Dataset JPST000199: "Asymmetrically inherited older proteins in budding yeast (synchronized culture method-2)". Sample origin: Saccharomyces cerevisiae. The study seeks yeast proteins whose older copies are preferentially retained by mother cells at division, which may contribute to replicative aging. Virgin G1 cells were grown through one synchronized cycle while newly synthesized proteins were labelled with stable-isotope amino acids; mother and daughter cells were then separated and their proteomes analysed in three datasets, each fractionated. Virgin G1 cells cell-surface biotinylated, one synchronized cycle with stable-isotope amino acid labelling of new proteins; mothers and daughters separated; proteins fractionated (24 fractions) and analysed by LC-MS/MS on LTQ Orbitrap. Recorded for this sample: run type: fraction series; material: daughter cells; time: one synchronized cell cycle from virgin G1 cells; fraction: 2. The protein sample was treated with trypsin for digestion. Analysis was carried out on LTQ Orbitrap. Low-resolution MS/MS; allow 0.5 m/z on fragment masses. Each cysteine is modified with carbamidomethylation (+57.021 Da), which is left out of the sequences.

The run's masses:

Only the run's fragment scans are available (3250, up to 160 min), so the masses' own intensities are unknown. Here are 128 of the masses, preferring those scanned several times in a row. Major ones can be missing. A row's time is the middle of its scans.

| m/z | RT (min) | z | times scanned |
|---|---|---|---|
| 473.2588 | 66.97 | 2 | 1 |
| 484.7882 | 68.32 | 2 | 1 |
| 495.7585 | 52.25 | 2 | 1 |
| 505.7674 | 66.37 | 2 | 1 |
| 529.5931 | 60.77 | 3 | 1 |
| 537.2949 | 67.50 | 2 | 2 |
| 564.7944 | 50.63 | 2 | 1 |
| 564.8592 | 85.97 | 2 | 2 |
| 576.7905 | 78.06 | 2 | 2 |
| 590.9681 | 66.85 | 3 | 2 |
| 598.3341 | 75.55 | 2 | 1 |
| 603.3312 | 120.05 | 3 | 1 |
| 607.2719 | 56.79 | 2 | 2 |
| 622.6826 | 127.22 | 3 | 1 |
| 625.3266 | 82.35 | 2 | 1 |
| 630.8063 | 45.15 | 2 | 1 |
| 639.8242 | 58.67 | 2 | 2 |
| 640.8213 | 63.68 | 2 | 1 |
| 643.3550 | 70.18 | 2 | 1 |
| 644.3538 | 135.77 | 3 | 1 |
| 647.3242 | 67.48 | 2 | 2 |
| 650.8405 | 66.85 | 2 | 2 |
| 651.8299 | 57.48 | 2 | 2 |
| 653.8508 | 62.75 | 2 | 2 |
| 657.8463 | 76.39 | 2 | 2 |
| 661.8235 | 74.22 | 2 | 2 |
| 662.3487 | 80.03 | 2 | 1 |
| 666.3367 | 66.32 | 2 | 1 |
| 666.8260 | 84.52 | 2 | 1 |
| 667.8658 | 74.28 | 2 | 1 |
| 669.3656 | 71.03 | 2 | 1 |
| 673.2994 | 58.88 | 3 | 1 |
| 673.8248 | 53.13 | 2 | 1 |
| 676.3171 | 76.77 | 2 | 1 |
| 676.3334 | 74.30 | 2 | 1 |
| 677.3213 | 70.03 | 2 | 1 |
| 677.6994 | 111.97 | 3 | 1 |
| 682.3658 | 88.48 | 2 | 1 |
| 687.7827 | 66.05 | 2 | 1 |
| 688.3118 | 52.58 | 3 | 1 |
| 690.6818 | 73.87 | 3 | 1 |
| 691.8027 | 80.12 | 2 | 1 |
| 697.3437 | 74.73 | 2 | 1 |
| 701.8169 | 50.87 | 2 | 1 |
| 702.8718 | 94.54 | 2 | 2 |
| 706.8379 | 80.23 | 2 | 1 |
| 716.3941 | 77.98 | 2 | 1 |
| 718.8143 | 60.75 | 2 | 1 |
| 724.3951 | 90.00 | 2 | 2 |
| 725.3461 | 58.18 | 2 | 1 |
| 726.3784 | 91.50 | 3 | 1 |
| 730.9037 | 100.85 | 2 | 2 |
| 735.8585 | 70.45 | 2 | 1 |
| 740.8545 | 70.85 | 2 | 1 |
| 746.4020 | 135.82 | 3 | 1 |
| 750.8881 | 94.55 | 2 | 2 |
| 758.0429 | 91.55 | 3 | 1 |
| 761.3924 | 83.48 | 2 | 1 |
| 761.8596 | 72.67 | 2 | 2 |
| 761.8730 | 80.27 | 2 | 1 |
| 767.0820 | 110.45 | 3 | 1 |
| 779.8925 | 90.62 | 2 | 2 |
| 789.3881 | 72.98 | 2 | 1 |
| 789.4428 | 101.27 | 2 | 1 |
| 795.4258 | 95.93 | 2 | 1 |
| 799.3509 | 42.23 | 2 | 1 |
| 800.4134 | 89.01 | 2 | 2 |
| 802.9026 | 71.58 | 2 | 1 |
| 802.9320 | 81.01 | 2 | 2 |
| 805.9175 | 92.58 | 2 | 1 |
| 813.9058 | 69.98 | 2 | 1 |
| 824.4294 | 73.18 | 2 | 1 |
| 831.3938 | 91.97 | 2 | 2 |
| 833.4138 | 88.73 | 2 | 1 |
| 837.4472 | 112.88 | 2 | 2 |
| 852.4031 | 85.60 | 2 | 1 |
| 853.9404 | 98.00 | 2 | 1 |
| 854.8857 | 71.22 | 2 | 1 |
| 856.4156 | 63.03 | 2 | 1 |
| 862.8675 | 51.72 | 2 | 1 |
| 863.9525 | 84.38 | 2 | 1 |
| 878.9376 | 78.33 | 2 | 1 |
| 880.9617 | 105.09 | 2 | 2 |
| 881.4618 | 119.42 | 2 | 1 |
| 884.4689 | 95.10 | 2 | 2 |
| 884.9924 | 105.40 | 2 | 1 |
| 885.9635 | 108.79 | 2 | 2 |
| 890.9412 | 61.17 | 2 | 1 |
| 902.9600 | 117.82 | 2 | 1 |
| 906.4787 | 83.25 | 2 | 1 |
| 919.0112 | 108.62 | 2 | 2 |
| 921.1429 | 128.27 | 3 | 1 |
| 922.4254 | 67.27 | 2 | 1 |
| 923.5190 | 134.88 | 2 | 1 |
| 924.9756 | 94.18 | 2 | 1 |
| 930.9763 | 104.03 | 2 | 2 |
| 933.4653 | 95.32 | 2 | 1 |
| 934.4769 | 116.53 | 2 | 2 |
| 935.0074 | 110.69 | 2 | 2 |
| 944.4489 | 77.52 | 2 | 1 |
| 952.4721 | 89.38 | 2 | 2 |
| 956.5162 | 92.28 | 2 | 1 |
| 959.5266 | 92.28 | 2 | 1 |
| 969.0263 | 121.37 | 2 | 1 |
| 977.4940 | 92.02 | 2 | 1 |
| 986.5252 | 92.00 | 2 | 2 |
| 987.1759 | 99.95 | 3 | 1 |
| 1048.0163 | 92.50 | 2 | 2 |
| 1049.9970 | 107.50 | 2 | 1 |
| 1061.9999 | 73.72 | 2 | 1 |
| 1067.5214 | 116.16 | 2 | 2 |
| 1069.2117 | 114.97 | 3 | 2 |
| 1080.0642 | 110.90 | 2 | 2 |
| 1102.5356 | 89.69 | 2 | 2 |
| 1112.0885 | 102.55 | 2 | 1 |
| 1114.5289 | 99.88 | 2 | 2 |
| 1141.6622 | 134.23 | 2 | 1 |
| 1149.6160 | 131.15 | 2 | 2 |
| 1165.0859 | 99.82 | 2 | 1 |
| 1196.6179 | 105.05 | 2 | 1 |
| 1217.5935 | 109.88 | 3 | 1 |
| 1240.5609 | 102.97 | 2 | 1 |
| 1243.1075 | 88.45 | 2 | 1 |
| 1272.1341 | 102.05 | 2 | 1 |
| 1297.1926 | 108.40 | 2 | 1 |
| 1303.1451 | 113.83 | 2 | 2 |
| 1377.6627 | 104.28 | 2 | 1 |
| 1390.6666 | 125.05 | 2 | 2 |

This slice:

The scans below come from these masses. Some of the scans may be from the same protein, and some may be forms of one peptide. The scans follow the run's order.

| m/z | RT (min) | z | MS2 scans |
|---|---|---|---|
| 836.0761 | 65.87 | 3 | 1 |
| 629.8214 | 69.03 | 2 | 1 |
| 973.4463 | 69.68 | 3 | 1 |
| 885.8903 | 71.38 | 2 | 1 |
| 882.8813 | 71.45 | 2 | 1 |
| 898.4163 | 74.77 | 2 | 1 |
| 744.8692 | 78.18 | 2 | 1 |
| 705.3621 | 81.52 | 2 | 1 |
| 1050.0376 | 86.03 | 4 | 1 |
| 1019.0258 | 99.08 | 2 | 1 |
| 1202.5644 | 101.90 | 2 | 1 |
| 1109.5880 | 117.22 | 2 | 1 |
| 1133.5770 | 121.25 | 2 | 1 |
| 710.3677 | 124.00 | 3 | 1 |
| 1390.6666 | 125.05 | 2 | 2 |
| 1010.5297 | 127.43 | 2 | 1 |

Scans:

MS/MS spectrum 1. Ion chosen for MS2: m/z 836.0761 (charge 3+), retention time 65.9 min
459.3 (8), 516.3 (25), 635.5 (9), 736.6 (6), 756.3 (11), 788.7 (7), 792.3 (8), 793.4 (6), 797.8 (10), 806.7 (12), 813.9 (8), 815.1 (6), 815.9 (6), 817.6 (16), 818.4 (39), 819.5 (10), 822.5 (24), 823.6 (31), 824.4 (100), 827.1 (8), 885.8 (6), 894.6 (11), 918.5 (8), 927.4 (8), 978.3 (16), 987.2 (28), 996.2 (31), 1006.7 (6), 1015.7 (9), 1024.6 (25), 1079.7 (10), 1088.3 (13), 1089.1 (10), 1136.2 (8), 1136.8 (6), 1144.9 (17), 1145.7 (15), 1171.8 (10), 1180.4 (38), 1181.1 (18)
Shortlist:
1. ESLENDK(+6)EQESDTTASTLGQIAK(+6) - probable
Protein: Oxysterol-binding protein homolog 2 (OSH2, Q12451)
Assignments: b4+ at 459.3; y6+ at 635.5; y7+ at 736.6; b13++ at 756.3; b7+ at 822.5; y8+ at 823.6; b16++ at 885.8; y9+ at 894.6; b17-H2O++ at 927.4; y19-H2O++ at 1015.7; y19++ at 1024.6; y21-H2O++ at 1136.8; y21++ at 1145.7

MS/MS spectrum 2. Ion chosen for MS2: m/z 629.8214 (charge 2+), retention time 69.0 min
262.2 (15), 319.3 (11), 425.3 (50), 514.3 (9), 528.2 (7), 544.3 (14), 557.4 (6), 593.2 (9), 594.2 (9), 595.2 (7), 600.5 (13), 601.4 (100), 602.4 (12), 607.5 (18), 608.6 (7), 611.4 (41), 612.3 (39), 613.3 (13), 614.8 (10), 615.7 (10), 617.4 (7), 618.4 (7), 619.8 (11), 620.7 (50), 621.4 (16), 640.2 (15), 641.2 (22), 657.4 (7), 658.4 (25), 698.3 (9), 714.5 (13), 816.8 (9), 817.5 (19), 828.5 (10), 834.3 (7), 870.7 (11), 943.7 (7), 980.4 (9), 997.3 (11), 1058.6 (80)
Shortlist:
1. SIDDNIGLYSR(+6) - secure
Protein: Phosphatidylinositol 4-kinase STT4 (STT4, P37297)
Assignments: b5-NH3+ at 528.2; y4+ at 544.3; y5+ at 601.4; y5+ 13C at 602.4; precursor-H2O++ at 620.7; b6+ at 658.4; b7-NH3+ at 698.3; y6+ at 714.5; y7+ at 828.5; y8+ at 943.7; y9+ at 1058.6

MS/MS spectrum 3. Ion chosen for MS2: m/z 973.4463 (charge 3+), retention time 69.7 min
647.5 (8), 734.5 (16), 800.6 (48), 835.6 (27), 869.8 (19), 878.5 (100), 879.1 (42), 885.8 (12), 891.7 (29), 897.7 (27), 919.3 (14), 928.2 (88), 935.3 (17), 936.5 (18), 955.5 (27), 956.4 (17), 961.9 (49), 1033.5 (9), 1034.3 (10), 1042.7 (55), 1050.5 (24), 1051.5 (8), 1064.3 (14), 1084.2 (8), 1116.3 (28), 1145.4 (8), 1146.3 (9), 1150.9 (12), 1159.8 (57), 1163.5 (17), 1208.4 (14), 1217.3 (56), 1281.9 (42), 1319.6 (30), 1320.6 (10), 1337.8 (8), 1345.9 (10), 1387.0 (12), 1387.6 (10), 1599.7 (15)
Shortlist:
1. IDQEDSFNDVRPDSSYNTTSSNSVIK - secure
Protein: Protein SIP5 (SIP5, P40210)
Assignments: y6+ at 647.5; y7+ at 734.5; y15++ at 800.6; y8+ at 835.6; y16++ at 878.5; y24+++ at 897.7; y17++ at 928.2; b16++ at 935.3; y9+ at 936.5; y19++ or b18++ at 1042.7; y10+ at 1050.5; y10+ 13C at 1051.5; b9+ at 1064.3; b19-H2O++ at 1084.2; y20++ at 1116.3; b10-H2O+ at 1145.4; y21++ at 1159.8; b10+ at 1163.5; y22++ at 1217.3; y23++ at 1281.9; b11+ at 1319.6; b11+ 13C at 1320.6; y24++ at 1345.9; b25++ at 1387.0; y13+ at 1387.6; y15+ at 1599.7

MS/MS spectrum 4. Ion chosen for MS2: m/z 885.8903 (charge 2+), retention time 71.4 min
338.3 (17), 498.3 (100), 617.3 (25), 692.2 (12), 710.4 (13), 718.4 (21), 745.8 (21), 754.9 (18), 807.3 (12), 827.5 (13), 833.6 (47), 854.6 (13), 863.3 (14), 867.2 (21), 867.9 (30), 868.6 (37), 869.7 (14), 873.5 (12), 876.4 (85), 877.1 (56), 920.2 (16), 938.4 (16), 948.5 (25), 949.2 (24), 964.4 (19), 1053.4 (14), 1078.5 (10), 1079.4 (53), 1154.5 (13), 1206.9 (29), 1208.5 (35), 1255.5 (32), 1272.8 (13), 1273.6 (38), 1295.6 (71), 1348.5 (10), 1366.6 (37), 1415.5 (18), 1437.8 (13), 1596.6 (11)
Shortlist:
1. VYAAASEDMDTLCYR(+6) - secure
Protein: Flap endonuclease 1 (RAD27, P26793)
Assignments: y4+ at 617.3; b7+ at 692.2; y12-H2O++ at 710.4; y5+ at 718.4; y13-H2O++ at 745.8; y13++ at 754.9; b8+ at 807.3; y14-H2O++ at 827.5; y6+ at 833.6; precursor-H2O++ at 877.1; b9-H2O+ at 920.2; b9+ at 938.4; y7+ at 964.4; b10+ at 1053.4; y8+ at 1079.4; b11+ at 1154.5; y9+ at 1208.5; y10+ at 1295.6; y11-H2O+ at 1348.5; y11+ at 1366.6; y12+ at 1437.8

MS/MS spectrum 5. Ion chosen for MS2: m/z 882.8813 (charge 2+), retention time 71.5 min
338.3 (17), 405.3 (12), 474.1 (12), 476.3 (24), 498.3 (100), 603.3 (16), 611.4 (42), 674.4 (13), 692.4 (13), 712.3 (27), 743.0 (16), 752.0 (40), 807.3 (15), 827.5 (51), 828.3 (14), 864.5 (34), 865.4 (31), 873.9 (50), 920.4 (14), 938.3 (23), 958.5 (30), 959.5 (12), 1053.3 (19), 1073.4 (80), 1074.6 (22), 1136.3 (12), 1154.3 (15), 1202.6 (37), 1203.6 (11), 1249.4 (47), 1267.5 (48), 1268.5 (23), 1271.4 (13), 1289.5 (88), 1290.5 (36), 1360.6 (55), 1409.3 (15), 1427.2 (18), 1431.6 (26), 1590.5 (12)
Compared with scan 4, this peptide measures about 6.02 Da lighter. Shared peaks include scan 4's b7+, b8+, b9+, b10+ and b11+. Moved by the same mass: that scan's y4+ to 611.4, y5+ to 712.3, y6+ to 827.5, y7+ to 958.5, y8+ to 1073.4.
Shortlist:
1. VYAAASEDMDTLCYR - secure
Protein: Flap endonuclease 1 (RAD27, P26793)
Assignments: y2+ at 338.3; b4+ at 405.3; b5+ at 476.3; y3+ at 498.3; y4+ at 611.4; b7-H2O+ at 674.4; b7+ at 692.4; y5+ at 712.3; y13-H2O++ at 743.0; y13++ at 752.0; b8+ at 807.3; y6+ at 827.5; precursor-H2O++ at 873.9; b9-H2O+ at 920.4; b9+ at 938.3; y7+ at 958.5; y7+ 13C at 959.5; b10+ at 1053.3; y8+ at 1073.4; y8+ 13C at 1074.6; b11-H2O+ at 1136.3; b11+ at 1154.3; y9+ at 1202.6; y9+ 13C at 1203.6; b12+ at 1267.5; b12+ 13C at 1268.5; y10-H2O+ at 1271.4; y10+ at 1289.5; y10+ 13C at 1290.5; y11+ at 1360.6; y12+ at 1431.6; b14+ at 1590.5

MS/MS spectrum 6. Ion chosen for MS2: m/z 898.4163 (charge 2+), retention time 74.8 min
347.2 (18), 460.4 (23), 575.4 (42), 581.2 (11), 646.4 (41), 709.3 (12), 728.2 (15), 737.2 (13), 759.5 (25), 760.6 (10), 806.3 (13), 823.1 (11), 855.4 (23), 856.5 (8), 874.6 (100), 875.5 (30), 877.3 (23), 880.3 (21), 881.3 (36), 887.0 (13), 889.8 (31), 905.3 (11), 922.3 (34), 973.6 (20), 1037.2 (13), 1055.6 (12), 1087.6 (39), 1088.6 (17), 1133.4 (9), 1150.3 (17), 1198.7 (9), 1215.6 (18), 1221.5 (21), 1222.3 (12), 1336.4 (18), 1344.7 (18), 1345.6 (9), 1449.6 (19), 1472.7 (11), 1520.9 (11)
Shortlist:
1. YCQEQNVDLADLATR - secure
Protein: D-arabinose 1-dehydrogenase (ARA2, Q04212)
Assignments: y3+ at 347.2; y4+ at 460.4; y5+ at 575.4; b4+ at 581.2; y6+ at 646.4; b5+ at 709.3; y13++ at 737.2; y7+ at 759.5; y7+ 13C at 760.6; b6-NH3+ at 806.3; b6+ at 823.1; y8+ at 874.6; y8+ 13C at 875.5; precursor-H2O++ at 889.8; b7-NH3+ at 905.3; b7+ at 922.3; y9+ at 973.6; b8+ at 1037.2; y10+ at 1087.6; y10+ 13C at 1088.6; b9-NH3+ at 1133.4; b9+ at 1150.3; y11+ at 1215.6; b10+ at 1221.5; b10+ 13C at 1222.3; b11+ at 1336.4; y12+ at 1344.7; y12+ 13C at 1345.6; b12+ at 1449.6; y13+ at 1472.7; b13+ at 1520.9

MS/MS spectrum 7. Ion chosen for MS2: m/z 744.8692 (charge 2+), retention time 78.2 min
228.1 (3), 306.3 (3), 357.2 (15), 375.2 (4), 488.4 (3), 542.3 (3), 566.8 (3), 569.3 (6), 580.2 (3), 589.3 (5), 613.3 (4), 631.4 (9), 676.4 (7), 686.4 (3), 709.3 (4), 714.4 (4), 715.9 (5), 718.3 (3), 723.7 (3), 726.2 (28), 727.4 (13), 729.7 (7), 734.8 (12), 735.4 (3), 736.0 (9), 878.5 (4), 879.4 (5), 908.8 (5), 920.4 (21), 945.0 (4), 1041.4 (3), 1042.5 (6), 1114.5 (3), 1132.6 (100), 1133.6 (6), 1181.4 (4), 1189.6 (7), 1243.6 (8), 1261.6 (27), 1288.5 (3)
Shortlist:
1. VQEPDPFSTIEAR - secure
Protein: UBX domain-containing protein 5 (UBX5, Q06682)
Assignments: b3+ at 357.2; y3+ at 375.2; y4+ at 488.4; y10++ at 566.8; b5+ at 569.3; y5+ at 589.3; y11++ at 631.4; y6+ at 676.4; y12-H2O++ at 686.4; y8+ at 920.4; b10+ at 1114.5; y10+ at 1132.6; y10+ 13C at 1133.6; y11+ at 1261.6

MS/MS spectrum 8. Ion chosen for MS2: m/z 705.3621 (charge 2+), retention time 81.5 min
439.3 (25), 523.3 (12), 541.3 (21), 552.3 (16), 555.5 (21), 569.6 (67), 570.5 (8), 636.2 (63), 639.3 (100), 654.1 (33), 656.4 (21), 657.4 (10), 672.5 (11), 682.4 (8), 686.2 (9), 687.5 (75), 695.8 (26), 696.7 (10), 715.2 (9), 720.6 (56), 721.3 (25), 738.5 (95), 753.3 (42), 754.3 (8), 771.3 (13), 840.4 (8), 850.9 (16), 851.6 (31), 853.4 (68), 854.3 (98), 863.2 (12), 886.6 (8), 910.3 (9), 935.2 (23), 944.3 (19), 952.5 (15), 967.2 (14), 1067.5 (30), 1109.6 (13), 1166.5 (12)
Shortlist:
1. ENVDTIVSLYEK - secure
Protein: Putative elongation factor 1 gamma homolog (YGR201C, P42936)
Assignments: y3+ at 439.3; b5-H2O+ at 541.3; y4+ at 552.3; y5+ at 639.3; b6+ at 672.5; y6+ at 738.5; b7-H2O+ at 753.3; b7+ at 771.3; b8-H2O+ at 840.4; y7+ at 851.6; y8+ at 952.5; y9+ at 1067.5; y10+ at 1166.5

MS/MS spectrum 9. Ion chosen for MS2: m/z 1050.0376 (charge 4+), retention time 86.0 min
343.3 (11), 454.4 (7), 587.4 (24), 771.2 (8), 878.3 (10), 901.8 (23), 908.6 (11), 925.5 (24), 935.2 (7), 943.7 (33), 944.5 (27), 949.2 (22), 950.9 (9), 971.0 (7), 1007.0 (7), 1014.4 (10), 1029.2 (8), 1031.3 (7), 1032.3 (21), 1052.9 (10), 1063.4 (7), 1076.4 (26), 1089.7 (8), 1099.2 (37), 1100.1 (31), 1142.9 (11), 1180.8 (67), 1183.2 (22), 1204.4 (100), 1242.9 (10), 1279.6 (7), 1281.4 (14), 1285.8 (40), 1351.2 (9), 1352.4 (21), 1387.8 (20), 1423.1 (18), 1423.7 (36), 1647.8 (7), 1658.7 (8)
Shortlist:
1. IMHYFPDYNGYSVIFVTGSVPYILIKEDDSTPKIFK - uncertain
Protein: Protein CFT1 (CFT1, Q06632), if the peptide is right
Assignments: b6-H2O+ at 771.2; b26+++ at 1007.0; b18++ at 1052.9; b35+++ at 1351.2; y29++ at 1647.8

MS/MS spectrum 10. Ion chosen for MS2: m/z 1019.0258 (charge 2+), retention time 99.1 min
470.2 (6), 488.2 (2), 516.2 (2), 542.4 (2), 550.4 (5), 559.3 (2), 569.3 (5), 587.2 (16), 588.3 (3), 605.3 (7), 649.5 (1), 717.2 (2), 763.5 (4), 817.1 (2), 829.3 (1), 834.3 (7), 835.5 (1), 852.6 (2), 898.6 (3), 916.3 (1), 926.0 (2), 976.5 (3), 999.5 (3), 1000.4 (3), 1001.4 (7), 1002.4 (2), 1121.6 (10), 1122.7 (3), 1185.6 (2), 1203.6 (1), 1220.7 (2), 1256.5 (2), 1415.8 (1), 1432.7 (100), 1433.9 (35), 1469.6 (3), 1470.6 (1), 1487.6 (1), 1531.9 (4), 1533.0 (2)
Shortlist:
1. EGFATVPDVTWANVGALQR(+6) - secure
Protein: Ribosome biogenesis ATPase RIX7 (RIX7, Q07844)
Assignments: b5-H2O+ at 488.2; y5+ at 550.4; b6-H2O+ at 587.2; b6-H2O+ 13C at 588.3; b6+ at 605.3; y7+ at 763.5; y15++ at 817.1; y8+ at 834.3; y8+ 13C at 835.5; y16++ at 852.6; b9-H2O+ at 898.6; b10-H2O+ at 999.5; b10-NH3+ at 1000.4; y10+ at 1121.6; y10+ 13C at 1122.7; b11-H2O+ at 1185.6; y11+ at 1220.7; b12-H2O+ at 1256.5; y13+ at 1432.7; y13+ 13C at 1433.9; b14-H2O+ at 1469.6; b14-H2O+ 13C at 1470.6; y14+ at 1531.9; y14+ 13C at 1533.0

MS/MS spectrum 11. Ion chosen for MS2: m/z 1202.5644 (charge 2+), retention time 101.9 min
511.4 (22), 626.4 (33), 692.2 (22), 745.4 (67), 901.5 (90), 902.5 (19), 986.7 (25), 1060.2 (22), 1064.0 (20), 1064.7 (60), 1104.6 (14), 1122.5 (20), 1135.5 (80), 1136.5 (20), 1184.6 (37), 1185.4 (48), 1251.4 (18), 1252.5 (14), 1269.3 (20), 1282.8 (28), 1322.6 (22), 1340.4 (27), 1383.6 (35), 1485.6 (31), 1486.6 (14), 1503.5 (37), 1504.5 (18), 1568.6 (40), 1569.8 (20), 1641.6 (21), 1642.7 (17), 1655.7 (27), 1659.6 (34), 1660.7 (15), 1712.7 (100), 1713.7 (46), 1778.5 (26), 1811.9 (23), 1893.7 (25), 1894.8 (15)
Shortlist:
1. GDIFCVGSGQTFAYGVLDSNYK(+6) - secure
Protein: Proteasome subunit beta type-5 (PRE2, P30656)
Assignments: b6+ at 692.2; y6+ at 745.4; y8+ at 901.5; y8+ 13C at 902.5; y18++ at 986.7; y19++ at 1060.2; y9+ at 1064.7; b11-H2O+ at 1104.6; b11+ at 1122.5; y10+ at 1135.5; y10+ 13C at 1136.5; b12-H2O+ at 1251.4; b12+ at 1269.3; y11+ at 1282.8; b13-H2O+ at 1322.6; b13+ at 1340.4; y12+ at 1383.6; b14-H2O+ at 1485.6; b14+ at 1503.5; b14+ 13C at 1504.5; y14+ at 1568.6; y14+ 13C at 1569.8; b16-H2O+ at 1641.6; y15+ at 1655.7; b16+ at 1659.6; b16+ 13C at 1660.7; y16+ at 1712.7; y16+ 13C at 1713.7; y17+ at 1811.9

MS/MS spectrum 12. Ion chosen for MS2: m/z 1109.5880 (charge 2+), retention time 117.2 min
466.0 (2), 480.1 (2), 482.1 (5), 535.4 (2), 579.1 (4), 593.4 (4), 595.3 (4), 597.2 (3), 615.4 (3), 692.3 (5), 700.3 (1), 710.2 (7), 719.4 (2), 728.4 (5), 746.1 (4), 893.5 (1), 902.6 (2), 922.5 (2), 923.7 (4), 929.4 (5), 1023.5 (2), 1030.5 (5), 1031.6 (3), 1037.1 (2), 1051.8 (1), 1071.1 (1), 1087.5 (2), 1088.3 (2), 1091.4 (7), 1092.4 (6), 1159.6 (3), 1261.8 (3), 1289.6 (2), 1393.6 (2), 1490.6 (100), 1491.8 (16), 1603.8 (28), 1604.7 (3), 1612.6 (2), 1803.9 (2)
Shortlist:
1. LDSVSILPSFETPILAQMEK - secure
Protein: Urea amidolyase (DUR1,2, P32528)
Assignments: b6-H2O+ at 597.2; b6+ at 615.4; b7-H2O+ at 710.2; y6+ at 719.4; b7+ at 728.4; y13++ at 746.1; y16++ at 902.6; y8+ at 929.4; y9+ at 1030.5; y9+ 13C at 1031.6; y10+ at 1159.6; y13+ at 1490.6; y13+ 13C at 1491.8; y14+ at 1603.8; y14+ 13C at 1604.7; y16+ at 1803.9

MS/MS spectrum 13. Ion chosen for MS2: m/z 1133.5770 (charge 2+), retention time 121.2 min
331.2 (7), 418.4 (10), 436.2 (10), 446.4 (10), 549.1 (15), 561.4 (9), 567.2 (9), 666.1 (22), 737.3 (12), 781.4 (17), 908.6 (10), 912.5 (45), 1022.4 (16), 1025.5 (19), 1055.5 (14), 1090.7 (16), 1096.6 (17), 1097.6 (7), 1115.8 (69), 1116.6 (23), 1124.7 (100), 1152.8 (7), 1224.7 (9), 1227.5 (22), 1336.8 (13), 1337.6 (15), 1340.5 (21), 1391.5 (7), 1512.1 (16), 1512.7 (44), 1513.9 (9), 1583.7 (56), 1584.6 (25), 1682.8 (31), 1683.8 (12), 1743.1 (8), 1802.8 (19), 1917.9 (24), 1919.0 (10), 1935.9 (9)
Shortlist:
1. QPGSTIVAGDIMAIMTLDDPSK(+6) - probable
Protein: Acetyl-CoA carboxylase (ACC1, Q00955)
Assignments: y5+ or b6-NH3+ at 567.2; b8-NH3+ at 737.3; y7+ at 781.4; y8+ at 912.5; b11-NH3+ at 1022.4; y9+ at 1025.5; y10+ at 1096.6; y10+ 13C at 1097.6; precursor-H2O++ at 1124.7; b13-NH3+ at 1224.7; y11+ at 1227.5; b14-H2O+ at 1336.8; b14-NH3+ at 1337.6; y12+ at 1340.5; y14+ at 1512.7; y14+ 13C at 1513.9; y15+ at 1583.7; y15+ 13C at 1584.6; y16+ at 1682.8; y16+ 13C at 1683.8

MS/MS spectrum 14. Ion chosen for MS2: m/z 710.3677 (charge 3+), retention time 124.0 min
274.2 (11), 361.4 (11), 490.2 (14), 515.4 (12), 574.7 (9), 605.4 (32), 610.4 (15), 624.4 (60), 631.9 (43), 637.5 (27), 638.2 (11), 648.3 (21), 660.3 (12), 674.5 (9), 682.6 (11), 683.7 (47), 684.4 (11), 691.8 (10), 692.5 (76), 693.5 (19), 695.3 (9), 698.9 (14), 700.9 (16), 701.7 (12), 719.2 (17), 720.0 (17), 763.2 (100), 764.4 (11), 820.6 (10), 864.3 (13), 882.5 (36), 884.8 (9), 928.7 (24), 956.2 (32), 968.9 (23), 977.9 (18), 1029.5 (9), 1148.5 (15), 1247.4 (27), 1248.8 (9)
Shortlist:
1. FAPIYEEIANVLASDESVR(+6) - outside chance
Protein: Protein disulfide-isomerase EUG1 (EUG1, P32474), if the peptide is right
Assignments: b10++ or y11-H2O++ at 574.7; b11++ at 624.4; y8-H2O+ at 864.3; y8+ at 882.5; y17++ at 956.2; b10+ at 1148.5; b11+ at 1247.4

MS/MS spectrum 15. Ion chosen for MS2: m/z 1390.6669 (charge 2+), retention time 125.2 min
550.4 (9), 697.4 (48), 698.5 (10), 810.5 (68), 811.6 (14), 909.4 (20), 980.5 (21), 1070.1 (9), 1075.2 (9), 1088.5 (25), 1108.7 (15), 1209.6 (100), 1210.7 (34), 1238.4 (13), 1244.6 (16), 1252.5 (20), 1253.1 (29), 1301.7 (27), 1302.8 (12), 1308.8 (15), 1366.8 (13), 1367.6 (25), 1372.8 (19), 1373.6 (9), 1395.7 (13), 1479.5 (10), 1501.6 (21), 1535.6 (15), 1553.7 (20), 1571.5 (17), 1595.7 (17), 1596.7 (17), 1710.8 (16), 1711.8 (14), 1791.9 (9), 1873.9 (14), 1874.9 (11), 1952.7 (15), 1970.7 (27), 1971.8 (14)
Shortlist:
1. EFPWISSGDLFSLGGVTAVQEMQGPK - uncertain
Protein: Cytochrome c peroxidase, mitochondrial (CCP1, P00431), if the peptide is right
Assignments: y10+ at 1088.5; y12+ at 1244.6; y24++ at 1253.1; y13+ at 1301.7; y13+ 13C at 1302.8; b12+ at 1366.8; b13+ at 1479.5; y15+ at 1501.6

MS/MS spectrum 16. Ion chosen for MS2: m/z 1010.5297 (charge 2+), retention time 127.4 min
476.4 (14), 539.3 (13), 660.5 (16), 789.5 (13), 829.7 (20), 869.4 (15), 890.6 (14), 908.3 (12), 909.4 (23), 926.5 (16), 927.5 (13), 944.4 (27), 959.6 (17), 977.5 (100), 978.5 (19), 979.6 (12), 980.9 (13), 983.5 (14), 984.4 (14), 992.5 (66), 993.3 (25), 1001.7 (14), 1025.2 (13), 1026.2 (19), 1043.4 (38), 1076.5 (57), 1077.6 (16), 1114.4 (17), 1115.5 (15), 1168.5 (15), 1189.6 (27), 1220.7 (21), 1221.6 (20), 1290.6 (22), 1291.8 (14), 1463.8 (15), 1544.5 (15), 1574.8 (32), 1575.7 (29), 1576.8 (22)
Shortlist:
1. ELMNELTLVSTELAESIK - probable
Protein: Uncharacterized protein YMR124W (YMR124W, P39523)
Assignments: y6+ at 660.5; y7+ at 789.5; y8+ at 890.6; b8-H2O+ at 926.5; b8+ at 944.4; y9+ at 977.5; y9+ 13C at 978.5; precursor-H2O++ at 1001.7; b9+ at 1043.4; y10+ at 1076.5; y10+ 13C at 1077.6; y11+ at 1189.6; y12+ at 1290.6

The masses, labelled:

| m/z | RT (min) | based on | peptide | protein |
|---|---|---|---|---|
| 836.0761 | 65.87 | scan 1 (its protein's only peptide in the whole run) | ESLENDK(+6)EQESDTTASTLGQIAK(+6) | OSH2 (rests on one peptide) |
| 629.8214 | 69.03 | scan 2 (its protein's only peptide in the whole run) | SIDDNIGLYSR(+6) | STT4 (rests on one peptide) |
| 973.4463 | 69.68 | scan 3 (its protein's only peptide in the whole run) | IDQEDSFNDVRPDSSYNTTSSNSVIK | SIP5 (rests on one peptide) |
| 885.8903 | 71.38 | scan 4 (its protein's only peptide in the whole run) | VYAAASEDMDTLCYR(+6) | RAD27 (rests on one peptide) |
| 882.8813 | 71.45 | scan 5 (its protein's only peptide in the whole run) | VYAAASEDMDTLCYR | RAD27 (rests on one peptide) |
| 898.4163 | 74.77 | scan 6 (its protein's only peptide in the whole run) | YCQEQNVDLADLATR | ARA2 (rests on one peptide) |
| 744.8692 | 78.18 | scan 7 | VQEPDPFSTIEAR | UBX5 |
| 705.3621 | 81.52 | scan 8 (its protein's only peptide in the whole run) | ENVDTIVSLYEK | YGR201C (rests on one peptide) |
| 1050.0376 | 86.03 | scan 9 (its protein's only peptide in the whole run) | IMHYFPDYNGYSVIFVTGSVPYILIKEDDSTPKIFK (uncertain) | CFT1, if the peptide is right (rests on one peptide) |
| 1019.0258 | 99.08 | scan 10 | EGFATVPDVTWANVGALQR(+6) | RIX7 |
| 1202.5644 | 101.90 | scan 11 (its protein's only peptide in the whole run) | GDIFCVGSGQTFAYGVLDSNYK(+6) | PRE2 (rests on one peptide) |
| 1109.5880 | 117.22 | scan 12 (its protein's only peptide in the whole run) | LDSVSILPSFETPILAQMEK | DUR1,2 (rests on one peptide) |
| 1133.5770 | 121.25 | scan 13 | QPGSTIVAGDIMAIMTLDDPSK(+6) | ACC1 |
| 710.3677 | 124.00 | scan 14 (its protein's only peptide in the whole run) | FAPIYEEIANVLASDESVR(+6) (only a guess) | EUG1, if the peptide is right (rests on one peptide) |
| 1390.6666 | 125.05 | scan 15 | EFPWISSGDLFSLGGVTAVQEMQGPK (uncertain) | CCP1, if the peptide is right |
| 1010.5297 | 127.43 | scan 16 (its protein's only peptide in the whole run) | ELMNELTLVSTELAESIK | YMR124W (rests on one peptide) |